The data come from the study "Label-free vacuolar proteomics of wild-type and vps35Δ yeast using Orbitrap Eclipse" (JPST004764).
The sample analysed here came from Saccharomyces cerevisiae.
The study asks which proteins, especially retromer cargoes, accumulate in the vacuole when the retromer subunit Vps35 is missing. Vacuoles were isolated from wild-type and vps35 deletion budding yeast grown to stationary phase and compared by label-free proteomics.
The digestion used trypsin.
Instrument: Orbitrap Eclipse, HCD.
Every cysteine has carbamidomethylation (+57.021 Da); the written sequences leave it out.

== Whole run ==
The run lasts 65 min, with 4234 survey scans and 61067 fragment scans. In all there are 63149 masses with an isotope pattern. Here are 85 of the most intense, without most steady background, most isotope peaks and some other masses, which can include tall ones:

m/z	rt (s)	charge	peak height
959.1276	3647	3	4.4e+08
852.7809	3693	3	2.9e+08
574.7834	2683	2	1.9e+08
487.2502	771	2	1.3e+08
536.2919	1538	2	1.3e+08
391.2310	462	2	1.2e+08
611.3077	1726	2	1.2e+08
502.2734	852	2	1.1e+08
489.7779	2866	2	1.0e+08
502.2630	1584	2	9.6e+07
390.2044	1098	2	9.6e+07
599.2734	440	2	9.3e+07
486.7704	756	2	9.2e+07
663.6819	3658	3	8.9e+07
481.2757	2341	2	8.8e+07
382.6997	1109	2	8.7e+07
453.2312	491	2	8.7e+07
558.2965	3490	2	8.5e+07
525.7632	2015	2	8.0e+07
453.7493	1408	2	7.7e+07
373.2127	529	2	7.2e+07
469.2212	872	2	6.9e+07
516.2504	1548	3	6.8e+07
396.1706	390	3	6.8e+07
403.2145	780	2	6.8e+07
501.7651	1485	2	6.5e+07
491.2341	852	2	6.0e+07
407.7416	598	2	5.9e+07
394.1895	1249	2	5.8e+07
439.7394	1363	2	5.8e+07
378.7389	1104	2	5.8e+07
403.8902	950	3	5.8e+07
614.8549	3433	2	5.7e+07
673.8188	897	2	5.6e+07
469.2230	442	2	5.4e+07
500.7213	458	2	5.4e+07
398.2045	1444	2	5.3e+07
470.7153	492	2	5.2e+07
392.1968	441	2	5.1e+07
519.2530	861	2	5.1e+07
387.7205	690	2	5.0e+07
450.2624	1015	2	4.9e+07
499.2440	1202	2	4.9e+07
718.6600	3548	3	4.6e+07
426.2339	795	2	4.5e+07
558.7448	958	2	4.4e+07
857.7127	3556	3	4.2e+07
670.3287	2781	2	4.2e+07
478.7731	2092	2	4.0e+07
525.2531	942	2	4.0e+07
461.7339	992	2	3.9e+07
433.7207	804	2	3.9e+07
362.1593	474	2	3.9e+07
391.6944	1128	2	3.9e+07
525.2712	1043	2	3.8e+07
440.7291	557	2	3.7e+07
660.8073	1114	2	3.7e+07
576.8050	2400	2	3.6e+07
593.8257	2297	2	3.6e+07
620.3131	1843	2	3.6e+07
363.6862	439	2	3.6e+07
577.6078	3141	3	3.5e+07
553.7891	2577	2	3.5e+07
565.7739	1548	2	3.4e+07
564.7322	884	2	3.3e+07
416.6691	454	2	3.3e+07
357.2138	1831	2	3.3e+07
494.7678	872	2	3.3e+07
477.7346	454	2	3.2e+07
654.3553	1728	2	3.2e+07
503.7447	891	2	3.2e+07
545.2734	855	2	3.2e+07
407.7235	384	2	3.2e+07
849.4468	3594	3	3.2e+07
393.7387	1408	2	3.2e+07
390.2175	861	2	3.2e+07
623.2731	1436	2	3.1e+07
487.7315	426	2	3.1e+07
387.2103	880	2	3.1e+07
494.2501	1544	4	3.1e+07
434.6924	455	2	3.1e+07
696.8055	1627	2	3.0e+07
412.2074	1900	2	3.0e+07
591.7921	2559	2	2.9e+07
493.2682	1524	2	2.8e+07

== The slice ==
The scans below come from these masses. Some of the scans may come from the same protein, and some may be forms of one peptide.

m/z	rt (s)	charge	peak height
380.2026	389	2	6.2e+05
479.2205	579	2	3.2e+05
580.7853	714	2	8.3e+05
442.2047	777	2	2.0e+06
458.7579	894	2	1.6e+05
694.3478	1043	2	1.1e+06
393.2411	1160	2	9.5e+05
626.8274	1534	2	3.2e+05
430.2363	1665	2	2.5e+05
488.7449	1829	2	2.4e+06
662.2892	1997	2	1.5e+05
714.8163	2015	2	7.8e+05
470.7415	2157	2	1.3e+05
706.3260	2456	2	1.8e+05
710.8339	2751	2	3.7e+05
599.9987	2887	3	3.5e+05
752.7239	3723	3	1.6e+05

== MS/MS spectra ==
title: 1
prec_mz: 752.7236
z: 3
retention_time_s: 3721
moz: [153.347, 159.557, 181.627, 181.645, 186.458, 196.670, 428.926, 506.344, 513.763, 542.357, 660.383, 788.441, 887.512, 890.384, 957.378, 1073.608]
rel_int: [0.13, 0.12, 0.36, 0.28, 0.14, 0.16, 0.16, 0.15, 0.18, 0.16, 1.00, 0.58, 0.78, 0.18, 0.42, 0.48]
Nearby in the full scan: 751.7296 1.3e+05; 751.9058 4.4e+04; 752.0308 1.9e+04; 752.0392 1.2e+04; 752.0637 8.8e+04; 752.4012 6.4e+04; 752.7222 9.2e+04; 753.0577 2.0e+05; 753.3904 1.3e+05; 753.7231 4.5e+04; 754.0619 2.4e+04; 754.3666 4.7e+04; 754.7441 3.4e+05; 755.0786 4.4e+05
Assigned peaks: y_5 660.383 | y_6 +Q 788.441 | y_7 +V 887.512 | y_9 +SV 1073.608 | b_8 957.378
ID: M(+15.99)LYETTSDLLSVVQPQFLR - fairly high, 90%

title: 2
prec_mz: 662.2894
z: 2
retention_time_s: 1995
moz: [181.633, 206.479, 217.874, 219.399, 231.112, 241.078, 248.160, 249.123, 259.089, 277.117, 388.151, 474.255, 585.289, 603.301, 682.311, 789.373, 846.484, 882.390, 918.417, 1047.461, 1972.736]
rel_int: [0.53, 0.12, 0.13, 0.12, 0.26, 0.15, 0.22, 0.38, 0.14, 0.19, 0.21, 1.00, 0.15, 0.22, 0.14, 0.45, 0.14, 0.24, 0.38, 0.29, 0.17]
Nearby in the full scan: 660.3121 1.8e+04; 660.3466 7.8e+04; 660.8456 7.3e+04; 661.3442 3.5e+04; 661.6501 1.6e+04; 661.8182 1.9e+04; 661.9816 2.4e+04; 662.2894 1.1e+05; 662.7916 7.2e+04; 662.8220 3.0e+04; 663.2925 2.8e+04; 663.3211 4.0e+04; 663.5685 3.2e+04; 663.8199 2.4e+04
Assigned peaks: y_2 +TK 248.160 | y_4 +PE 474.255 | y_5 +E 603.301 | y_6 +W 789.373 | y_7 +E 918.417 | y_8 +E 1047.461 | b_2 +EF 277.117 | y_5-H2O 585.289 | b_3-H2O 388.151 | a_2 249.123
ID: EFEEWEPETK - high, 99%

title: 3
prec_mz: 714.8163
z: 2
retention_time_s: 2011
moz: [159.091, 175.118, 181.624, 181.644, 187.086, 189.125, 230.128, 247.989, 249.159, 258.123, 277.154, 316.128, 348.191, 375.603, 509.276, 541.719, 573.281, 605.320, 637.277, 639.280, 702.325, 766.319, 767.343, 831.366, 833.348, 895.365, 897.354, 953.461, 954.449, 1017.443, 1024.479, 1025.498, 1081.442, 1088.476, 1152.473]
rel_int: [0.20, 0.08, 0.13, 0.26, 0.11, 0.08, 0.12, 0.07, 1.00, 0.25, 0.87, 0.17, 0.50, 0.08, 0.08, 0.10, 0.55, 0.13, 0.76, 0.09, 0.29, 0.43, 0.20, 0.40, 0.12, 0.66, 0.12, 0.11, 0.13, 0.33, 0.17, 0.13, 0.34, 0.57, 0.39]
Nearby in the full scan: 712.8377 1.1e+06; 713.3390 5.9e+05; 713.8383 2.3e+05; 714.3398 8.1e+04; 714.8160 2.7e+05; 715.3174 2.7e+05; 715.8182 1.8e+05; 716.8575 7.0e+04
Assigned peaks: y_1 +R 175.118 | y_5 637.277 | y_6 +E 766.319 | y_7 +E 895.365 | y_8 +W 1081.442 | y_9 +A 1152.473 | b_2 +LY 277.154 | b_3 +A 348.191 | y_5-CH4SO 573.281 | y_6-CH4SO 702.325 | y_7-CH4SO 831.366 | y_8-CH4SO 1017.443 | y_9-CH4SO 1088.476 | a_2 249.159 | int(AW-CO) 230.128 | int(AW) 258.123 | int(WE) 316.128 | immonium W 159.091
ID: LYAWEEPM(+15.99)M(+15.99)AR - high, 99%

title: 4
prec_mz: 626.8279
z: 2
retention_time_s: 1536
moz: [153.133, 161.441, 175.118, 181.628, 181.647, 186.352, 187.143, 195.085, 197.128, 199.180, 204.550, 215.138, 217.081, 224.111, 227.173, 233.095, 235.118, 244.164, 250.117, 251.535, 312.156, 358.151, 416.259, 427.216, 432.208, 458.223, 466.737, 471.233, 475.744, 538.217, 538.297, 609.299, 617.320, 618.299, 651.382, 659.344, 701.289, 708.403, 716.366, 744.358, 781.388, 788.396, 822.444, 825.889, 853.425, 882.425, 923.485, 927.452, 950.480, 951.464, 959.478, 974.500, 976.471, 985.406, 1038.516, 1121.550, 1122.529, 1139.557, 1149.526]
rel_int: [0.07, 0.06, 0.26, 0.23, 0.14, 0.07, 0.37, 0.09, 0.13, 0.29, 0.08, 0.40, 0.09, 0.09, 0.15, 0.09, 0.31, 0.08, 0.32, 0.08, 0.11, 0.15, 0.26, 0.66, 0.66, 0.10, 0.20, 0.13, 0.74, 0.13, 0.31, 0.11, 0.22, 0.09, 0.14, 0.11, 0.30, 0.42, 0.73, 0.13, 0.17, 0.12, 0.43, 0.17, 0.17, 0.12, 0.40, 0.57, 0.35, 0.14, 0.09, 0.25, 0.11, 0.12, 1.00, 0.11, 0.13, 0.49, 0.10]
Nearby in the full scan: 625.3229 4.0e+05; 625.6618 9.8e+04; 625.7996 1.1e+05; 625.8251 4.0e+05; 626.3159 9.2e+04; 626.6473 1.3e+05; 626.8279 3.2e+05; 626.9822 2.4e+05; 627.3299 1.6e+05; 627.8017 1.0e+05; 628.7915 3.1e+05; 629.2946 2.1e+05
Assigned peaks: y_1 +R 175.118 | y_4 +TYV 538.297 | y_5 +I 651.382 | y_6 +G 708.403 | y_7 +N 822.444 | y_8 +T 923.485 | y_9 +D 1038.516 | y_10 +T 1139.557 | b_2 +IT 215.138 | y_10-H2O 1121.550 | y_10-NH3 1122.529 | b_2-H2O 197.128 | b_3-H2O 312.156 | a_2 187.143
ID: ITDTNGITYVR - high, 99%

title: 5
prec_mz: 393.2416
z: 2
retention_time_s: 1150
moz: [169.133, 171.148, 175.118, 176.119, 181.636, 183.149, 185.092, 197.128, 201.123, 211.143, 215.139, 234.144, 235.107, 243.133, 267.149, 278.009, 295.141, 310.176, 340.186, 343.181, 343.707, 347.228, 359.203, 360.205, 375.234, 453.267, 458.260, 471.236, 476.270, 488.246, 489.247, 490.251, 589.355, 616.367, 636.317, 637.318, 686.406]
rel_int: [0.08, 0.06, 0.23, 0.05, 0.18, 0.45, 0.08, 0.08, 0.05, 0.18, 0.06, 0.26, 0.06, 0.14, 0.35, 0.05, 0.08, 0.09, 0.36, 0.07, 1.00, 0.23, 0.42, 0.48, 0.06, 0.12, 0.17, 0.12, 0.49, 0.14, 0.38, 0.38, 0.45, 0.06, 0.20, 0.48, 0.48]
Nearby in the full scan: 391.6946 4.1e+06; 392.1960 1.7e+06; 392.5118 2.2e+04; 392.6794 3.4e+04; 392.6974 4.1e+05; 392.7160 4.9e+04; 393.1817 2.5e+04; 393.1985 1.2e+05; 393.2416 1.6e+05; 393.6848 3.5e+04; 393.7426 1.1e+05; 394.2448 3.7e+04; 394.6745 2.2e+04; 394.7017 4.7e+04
Assigned peaks: y_2 +SK 234.144 | y_3 +I 347.228 | y_4 +E 476.270 | y_5 +I 589.355 | y_6 +P 686.406 | y_6^2 343.707 | b_2 +VP 197.128 | y_4-H2O 458.260 | a_2 169.133 | int(PIE) 340.186 | int(PIEI) 453.267
ID: VPIEISK - high, 98%

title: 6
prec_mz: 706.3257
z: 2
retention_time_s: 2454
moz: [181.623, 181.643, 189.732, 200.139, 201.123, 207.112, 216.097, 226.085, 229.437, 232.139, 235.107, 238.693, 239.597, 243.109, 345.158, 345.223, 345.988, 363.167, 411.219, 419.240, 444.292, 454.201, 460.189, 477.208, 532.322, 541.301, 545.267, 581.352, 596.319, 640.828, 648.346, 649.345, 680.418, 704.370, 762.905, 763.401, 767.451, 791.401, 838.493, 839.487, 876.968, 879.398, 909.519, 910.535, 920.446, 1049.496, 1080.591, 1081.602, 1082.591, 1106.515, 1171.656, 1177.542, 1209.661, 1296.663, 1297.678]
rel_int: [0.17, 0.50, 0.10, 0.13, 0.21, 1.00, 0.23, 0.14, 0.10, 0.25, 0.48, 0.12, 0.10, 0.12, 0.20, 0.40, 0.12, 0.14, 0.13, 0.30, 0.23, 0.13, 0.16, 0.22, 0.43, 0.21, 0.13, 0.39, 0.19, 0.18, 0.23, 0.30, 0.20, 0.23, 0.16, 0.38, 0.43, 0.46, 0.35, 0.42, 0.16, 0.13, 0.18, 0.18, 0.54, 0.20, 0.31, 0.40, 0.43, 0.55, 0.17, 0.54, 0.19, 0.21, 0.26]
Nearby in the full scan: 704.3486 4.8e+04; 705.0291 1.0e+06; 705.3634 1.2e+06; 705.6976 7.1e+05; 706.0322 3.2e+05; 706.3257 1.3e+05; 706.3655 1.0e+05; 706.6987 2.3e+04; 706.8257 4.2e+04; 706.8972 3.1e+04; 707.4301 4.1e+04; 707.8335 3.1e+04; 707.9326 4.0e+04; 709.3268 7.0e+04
Assigned peaks: y_3 +PFR 419.240 | y_4 +L 532.322 | y_6 +GD 704.370 | y_7 +S 791.401 | y_8 +E 920.446 | y_9 +E 1049.496 | y_10 +G 1106.515 | y_11 +A 1177.542 | b_2 +SF 235.107 | b_4 +AG 363.167 | b_4-H2O 345.158 | a_2 207.112
ID: SFAGEESGDLPFR - high, 99%

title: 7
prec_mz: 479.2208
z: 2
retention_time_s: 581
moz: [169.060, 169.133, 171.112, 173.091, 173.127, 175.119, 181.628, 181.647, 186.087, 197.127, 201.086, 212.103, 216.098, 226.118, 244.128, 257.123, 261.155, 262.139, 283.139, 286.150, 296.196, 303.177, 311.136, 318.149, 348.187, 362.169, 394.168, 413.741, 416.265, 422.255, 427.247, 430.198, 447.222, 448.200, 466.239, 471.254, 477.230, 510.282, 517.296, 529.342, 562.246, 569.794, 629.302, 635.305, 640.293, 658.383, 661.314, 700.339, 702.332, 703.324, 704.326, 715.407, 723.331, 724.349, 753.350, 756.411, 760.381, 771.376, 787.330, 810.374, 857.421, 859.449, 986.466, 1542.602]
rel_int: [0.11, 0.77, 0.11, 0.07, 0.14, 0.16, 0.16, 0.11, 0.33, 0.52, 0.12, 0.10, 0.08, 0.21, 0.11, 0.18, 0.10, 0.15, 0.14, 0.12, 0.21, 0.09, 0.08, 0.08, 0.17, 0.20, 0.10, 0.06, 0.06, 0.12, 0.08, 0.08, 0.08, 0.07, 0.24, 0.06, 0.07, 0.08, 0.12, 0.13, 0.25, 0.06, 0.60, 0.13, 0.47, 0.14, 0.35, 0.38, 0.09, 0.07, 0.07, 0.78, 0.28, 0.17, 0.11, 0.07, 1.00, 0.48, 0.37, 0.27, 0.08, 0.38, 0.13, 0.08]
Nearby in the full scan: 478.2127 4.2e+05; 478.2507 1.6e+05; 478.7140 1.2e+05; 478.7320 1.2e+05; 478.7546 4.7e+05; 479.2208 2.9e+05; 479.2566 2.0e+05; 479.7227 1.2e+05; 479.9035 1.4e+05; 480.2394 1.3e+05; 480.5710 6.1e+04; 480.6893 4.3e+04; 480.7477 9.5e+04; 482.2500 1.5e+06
Assigned peaks: y_2 +NK 261.155 | y_3 +S 348.187 | y_4 +E 477.230 | y_5 +Y 640.293 | y_6 +M(+15.99) 787.330 | y_6^2 394.168 | b_2 +GL 171.112 | b_3 +M(+15.99) 318.149 | y_2-NH3 244.128 | y_6-CH4SO 723.331 | y_6-CH4SO^2 362.169 | parent-CH4SO^2 447.222
ID: GLM(+15.99)YESNK - fairly high, 90%

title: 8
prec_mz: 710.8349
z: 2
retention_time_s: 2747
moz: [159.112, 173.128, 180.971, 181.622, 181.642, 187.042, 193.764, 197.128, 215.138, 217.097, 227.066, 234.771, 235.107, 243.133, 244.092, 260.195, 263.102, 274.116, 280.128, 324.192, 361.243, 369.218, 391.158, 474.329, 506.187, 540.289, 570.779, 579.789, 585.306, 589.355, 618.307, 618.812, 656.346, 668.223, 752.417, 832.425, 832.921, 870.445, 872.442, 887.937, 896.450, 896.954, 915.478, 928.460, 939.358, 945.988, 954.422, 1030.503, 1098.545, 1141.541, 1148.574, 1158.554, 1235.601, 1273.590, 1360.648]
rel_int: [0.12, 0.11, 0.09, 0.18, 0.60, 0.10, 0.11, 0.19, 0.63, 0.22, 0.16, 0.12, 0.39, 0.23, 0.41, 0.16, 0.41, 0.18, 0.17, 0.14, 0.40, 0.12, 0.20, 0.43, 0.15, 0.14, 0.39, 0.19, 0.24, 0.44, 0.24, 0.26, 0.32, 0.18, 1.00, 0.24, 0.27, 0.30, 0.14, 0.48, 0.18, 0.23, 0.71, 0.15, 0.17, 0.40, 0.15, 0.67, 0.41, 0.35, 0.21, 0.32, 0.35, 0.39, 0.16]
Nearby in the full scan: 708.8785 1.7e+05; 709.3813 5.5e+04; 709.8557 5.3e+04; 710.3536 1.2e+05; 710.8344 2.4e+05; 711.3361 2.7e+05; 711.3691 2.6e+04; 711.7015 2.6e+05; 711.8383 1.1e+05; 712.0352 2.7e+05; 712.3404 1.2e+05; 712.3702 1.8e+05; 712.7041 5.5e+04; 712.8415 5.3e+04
Assigned peaks: y_2 +IK 260.195 | y_3 +T 361.243 | y_4 +L 474.329 | y_5 +D 589.355 | y_6 +Y 752.417 | y_7 +Y 915.478 | y_8 +D 1030.503 | y_9 +Q 1158.554 | y_9^2 579.789 | y_10 +D 1273.590 | b_2 +FD 263.102 | b_3 +Q 391.158 | b_4 +D 506.187 | y_9-NH3 1141.541 | y_9-H2O^2 570.779 | a_2 235.107 | int(LT-H2O) 197.128 | int(LT) 215.138 | int(DQ) 244.092
ID: FDQDYYDLTIK - high, 99%

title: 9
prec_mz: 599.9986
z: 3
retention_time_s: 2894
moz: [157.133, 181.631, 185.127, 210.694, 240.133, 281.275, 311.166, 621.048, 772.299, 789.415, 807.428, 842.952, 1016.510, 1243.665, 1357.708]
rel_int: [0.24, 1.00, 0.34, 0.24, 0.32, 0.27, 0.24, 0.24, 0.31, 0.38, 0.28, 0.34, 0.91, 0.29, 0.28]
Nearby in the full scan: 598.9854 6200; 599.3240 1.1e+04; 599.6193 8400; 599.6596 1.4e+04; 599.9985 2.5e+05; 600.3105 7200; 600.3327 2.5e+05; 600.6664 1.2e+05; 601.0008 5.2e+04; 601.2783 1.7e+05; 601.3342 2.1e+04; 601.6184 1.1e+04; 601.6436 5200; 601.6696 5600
Assigned peaks: y_9 1016.510 | y_11 +NL 1243.665 | y_15^2 807.428 | y_16^2 +A 842.952 | b_2 +IA 185.127 | b_4-H2O 311.166 | a_2 157.133
ID: IAGSLLNLGYNDHGIIK - fairly high, 90%

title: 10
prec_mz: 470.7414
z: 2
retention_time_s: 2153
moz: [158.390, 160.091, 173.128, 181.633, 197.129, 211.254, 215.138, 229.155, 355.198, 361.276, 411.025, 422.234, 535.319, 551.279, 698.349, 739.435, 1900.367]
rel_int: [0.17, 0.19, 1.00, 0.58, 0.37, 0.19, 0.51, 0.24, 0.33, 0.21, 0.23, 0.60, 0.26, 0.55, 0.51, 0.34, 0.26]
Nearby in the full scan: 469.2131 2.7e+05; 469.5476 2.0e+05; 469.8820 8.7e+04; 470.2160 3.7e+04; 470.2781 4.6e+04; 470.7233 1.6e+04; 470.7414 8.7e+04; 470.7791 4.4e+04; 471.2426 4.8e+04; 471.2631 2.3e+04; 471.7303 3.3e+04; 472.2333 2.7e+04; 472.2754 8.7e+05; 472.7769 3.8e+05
Assigned peaks: y_3 +FQK 422.234 | y_4 +E 551.279 | y_5 +F 698.349 | a_2 215.138
ID: ELFEFQK - fairly high, 95%

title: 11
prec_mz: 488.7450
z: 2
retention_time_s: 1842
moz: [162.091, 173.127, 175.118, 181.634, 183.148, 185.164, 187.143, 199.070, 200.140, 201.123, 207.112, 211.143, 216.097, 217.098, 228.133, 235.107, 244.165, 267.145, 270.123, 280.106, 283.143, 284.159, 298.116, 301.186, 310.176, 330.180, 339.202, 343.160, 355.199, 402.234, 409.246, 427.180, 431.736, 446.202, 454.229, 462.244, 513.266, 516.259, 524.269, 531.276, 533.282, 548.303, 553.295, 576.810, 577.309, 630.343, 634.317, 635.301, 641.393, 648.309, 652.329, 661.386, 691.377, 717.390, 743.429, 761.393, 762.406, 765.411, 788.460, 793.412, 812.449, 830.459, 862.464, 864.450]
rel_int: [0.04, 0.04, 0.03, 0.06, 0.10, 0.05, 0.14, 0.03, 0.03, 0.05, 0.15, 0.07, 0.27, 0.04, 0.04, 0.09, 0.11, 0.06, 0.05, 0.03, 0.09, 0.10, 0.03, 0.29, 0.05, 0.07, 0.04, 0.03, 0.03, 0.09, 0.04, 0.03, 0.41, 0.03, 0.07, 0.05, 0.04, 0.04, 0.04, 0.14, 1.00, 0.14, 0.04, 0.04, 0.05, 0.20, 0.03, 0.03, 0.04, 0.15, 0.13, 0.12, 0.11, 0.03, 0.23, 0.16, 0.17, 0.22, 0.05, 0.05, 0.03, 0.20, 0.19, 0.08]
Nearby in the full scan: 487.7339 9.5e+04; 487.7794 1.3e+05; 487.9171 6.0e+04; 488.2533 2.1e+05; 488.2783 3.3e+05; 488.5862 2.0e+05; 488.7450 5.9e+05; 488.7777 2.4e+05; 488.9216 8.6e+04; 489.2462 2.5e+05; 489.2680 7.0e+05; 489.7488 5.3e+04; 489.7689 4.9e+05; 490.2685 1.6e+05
Assigned peaks: y_1 +R 175.118 | y_4 +PFN 533.282 | y_4^2 267.145 | y_5 +D 648.309 | y_6 +L 761.393 | b_2 +TN 216.097 | y_4-NH3 516.259 | b_2-NH3 199.070 | b_4-NH3 427.180 | a_3 301.186 | int(NLD) 343.160
ID: TNLDPFNR - fairly high, 95%

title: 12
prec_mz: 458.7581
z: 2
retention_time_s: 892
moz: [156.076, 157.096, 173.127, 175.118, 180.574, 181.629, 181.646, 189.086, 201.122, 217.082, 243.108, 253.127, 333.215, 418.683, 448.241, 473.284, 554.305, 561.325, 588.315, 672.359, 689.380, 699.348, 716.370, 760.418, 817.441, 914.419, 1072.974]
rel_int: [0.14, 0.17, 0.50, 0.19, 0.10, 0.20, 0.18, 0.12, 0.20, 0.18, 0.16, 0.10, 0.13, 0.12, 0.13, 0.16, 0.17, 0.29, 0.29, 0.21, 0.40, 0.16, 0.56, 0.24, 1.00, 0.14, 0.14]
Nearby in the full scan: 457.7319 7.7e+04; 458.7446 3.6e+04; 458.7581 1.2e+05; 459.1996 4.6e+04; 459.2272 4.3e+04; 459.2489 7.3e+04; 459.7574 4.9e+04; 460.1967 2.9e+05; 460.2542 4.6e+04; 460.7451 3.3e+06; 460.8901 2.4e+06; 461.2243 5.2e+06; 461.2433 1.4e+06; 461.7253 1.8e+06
Assigned peaks: y_3 +SVK 333.215 | y_4 +D 448.241 | y_5 +L 561.325 | y_6 +Q 689.380 | y_7 +A 760.418 | y_8 +G 817.441 | b_2 +VG 157.096 | y_6-NH3 672.359
ID: VGAQLDSVK - high, 99%

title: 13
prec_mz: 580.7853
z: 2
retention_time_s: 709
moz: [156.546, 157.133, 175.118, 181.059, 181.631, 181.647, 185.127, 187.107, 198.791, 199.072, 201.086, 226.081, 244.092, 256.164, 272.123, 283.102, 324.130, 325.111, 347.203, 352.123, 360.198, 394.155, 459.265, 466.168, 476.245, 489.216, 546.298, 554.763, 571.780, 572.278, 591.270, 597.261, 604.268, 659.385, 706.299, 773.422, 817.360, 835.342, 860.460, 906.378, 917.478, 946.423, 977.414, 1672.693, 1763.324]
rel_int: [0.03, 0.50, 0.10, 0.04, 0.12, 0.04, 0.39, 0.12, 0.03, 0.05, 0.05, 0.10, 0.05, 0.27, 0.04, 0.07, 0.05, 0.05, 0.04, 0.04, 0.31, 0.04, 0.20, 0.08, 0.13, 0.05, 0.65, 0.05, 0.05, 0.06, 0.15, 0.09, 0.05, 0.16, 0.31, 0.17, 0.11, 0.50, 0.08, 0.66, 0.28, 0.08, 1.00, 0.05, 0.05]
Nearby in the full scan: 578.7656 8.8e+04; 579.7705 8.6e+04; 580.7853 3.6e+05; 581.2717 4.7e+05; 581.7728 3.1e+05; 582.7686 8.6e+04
Assigned peaks: y_1 +R 175.118 | y_3 +GQ 360.198 | y_4 +V 459.265 | y_5 +S 546.298 | y_6 +L 659.385 | y_7 +N 773.422 | y_8 +S 860.460 | y_9 +G 917.478 | b_2 +EN 244.092 | b_2-H2O 226.081 | b_3-H2O 283.102 | b_6-H2O 597.261 | parent-H2O^2 571.780 | parent-H2O^2 isotope 572.278
ID: ENGSNLSVGQR - high, 99%

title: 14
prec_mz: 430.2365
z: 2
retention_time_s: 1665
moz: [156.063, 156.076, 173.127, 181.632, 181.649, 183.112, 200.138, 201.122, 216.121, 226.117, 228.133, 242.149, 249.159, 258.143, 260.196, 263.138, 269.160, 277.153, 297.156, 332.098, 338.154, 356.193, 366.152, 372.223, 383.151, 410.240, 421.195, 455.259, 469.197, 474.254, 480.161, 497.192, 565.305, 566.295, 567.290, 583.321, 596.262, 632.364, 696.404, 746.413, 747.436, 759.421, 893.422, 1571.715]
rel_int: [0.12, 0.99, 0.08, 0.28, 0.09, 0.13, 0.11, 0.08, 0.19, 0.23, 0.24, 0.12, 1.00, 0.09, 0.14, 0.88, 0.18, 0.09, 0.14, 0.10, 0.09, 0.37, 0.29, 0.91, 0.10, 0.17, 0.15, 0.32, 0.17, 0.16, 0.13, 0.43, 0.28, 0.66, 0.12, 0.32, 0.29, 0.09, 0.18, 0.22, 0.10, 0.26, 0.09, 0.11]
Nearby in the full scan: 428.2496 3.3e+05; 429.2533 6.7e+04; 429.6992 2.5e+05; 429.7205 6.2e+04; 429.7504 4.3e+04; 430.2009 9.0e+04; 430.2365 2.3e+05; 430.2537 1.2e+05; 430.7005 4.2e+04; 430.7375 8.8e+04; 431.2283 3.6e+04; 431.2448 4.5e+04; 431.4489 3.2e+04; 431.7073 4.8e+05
Assigned peaks: none made
ID: no peptide assigned

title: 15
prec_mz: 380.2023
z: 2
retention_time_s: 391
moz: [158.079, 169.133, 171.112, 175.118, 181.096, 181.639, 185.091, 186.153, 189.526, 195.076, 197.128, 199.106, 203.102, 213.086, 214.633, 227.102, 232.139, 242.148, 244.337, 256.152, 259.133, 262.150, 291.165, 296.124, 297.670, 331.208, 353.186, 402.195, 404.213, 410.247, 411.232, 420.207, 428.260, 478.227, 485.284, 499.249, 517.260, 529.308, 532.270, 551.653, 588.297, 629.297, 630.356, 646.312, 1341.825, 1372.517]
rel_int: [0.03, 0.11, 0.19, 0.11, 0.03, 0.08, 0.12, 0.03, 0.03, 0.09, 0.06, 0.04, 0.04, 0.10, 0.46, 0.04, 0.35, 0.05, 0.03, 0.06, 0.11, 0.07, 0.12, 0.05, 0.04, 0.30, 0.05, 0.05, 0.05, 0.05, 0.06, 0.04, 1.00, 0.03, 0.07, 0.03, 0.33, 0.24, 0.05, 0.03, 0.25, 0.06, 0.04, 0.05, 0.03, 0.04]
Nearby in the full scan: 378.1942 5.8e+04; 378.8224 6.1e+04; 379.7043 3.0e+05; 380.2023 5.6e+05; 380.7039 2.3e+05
Assigned peaks: y_1 +R 175.118 | y_2 +G 232.139 | y_3 +V 331.208 | y_4 +P 428.260 | y_4^2 214.633 | y_5 +T 529.308 | y_6 +T 630.356 | y_4-H2O 410.247 | y_4-NH3 411.232 | y_5-H2O^2 256.152 | b_2-H2O 213.086 | a_2 203.102 | int(PV-CO) 169.133 | int(TP-CO) 171.112 | int(TP-H2O) 181.096 | int(PV) 197.128 | int(TP) 199.106
ID: ETTPVGR - high, 99%

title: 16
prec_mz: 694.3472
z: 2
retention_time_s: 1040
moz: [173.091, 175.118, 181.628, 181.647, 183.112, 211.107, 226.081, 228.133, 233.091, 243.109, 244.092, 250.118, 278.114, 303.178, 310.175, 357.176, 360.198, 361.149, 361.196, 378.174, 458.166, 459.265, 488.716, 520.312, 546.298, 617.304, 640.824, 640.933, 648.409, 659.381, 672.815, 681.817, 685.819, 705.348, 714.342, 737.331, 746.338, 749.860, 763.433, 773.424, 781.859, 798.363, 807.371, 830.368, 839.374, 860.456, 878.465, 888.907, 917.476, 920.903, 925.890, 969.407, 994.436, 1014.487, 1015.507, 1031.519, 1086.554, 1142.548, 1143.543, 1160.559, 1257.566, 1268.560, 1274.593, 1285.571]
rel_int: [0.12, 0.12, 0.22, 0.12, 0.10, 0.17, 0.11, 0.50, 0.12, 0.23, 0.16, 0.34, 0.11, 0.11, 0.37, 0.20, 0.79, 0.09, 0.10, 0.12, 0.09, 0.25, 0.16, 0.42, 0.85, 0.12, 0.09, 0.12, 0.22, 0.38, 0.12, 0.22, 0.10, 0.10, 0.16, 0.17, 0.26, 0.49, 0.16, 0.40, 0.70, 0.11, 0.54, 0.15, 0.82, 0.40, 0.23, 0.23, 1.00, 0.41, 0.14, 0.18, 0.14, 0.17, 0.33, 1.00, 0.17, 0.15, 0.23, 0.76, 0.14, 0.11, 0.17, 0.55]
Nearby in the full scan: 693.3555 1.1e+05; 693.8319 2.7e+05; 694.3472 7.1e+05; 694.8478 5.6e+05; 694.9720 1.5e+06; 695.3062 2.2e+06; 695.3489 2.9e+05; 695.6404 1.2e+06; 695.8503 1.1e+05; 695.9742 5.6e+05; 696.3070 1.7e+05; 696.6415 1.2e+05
Relative to scan 13, the neutral mass is about 227.12 Da heavier. The peaks in common include that scan's y_1, y_3, y_4, y_5, y_6, y_7, y_8 and y_9.
Assigned peaks: y_1 +R 175.118 | y_2 +Q 303.178 | y_3 +G 360.198 | y_4 +V 459.265 | y_5 +S 546.298 | y_6 +L 659.381 | y_7 +N 773.424 | y_8 +S 860.456 | y_9 +G 917.476 | y_10 +N 1031.519 | y_11 +E 1160.559 | y_12 +N 1274.593 | b_2 +IN 228.133 | b_3 +E 357.176 | y_10-NH3 1014.487 | y_11-H2O 1142.548 | y_11-NH3 1143.543 | y_12-NH3 1257.566 | b_2-NH3 211.107 | int(NE-H2O) 226.081 | int(NE) 244.092
ID: INENGSNLSVGQR - high, 99%

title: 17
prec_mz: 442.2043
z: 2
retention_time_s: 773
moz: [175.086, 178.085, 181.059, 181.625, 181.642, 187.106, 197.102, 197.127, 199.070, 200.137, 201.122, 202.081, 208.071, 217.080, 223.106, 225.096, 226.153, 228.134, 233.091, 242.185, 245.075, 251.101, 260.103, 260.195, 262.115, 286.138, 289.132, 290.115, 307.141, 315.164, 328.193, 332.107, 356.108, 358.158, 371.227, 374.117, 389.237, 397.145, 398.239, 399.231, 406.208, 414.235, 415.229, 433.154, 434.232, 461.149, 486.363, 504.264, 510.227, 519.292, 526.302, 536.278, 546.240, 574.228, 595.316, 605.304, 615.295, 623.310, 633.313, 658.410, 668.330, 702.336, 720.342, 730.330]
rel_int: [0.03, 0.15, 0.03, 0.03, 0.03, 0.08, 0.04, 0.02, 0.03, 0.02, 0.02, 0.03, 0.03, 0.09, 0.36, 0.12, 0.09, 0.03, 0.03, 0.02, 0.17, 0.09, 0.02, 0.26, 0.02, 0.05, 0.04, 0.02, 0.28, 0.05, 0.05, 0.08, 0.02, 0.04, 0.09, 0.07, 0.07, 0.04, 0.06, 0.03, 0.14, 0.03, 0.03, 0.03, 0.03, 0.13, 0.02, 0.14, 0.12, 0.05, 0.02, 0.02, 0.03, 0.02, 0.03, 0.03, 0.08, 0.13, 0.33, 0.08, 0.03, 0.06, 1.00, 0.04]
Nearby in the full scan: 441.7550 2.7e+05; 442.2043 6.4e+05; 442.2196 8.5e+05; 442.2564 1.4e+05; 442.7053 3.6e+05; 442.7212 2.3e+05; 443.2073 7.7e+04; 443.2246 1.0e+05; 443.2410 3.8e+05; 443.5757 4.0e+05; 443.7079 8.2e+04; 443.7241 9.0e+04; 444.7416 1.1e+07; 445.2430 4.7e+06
Assigned peaks: y_2 +LK 260.195 | y_3 +E 389.237 | y_4 +D 504.264 | y_6 +SE 720.342 | b_2 +YS 251.101 | y_2-H2O 242.185 | y_3-H2O 371.227 | y_5-H2O 615.295 | b_2-H2O 233.091 | a_2 223.106 | int(SE-H2O) 199.070 | int(SE) 217.080 | int(ED) 245.075 | int(SED) 332.107 | int(EDE-H2O) 356.108 | int(DEL) 358.158 | int(EDE) 374.117 | int(SEDE) 461.149
ID: YSEDELK - high, 98%

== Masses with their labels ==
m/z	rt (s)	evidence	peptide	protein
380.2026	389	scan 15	ETTPVGR	BPT1
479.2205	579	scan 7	GLM(+15.99)YESNK	YML020W
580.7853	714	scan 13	ENGSNLSVGQR	BPT1
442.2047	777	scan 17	YSEDELK	BPT1
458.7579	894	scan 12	VGAQLDSVK	BPT1
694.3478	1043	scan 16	INENGSNLSVGQR	BPT1
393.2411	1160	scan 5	VPIEISK	YML020W
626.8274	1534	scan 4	ITDTNGITYVR	CYM1
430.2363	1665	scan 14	unknown	-
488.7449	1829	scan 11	TNLDPFNR	BPT1
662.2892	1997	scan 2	EFEEWEPETK	YML020W
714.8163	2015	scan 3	LYAWEEPM(+15.99)M(+15.99)AR	BPT1
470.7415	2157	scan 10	ELFEFQK	YML020W
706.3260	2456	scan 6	SFAGEESGDLPFR	LSB3
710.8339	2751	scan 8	FDQDYYDLTIK	BPT1
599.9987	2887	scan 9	IAGSLLNLGYNDHGIIK	YML020W
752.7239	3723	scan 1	M(+15.99)LYETTSDLLSVVQPQFLR	BPT1

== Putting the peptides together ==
- Scans 1, 3, 8, 11, 12, 13, 15, 16 and 17: 9 peptides of Bile pigment transporter 1 (BPT1, P14772). These scans cover residues 296-314, 487-497, 734-744, 941-949, 1071-1077, 1395-1409 and 1449-1461 of its 1559 residues.
- Scans 2, 5, 7, 9 and 10: 5 peptides of Uncharacterized protein YML020W (YML020W, Q03722). These scans cover residues 339-345, 459-465, 536-552, 619-626 and 639-648 of its 664 residues.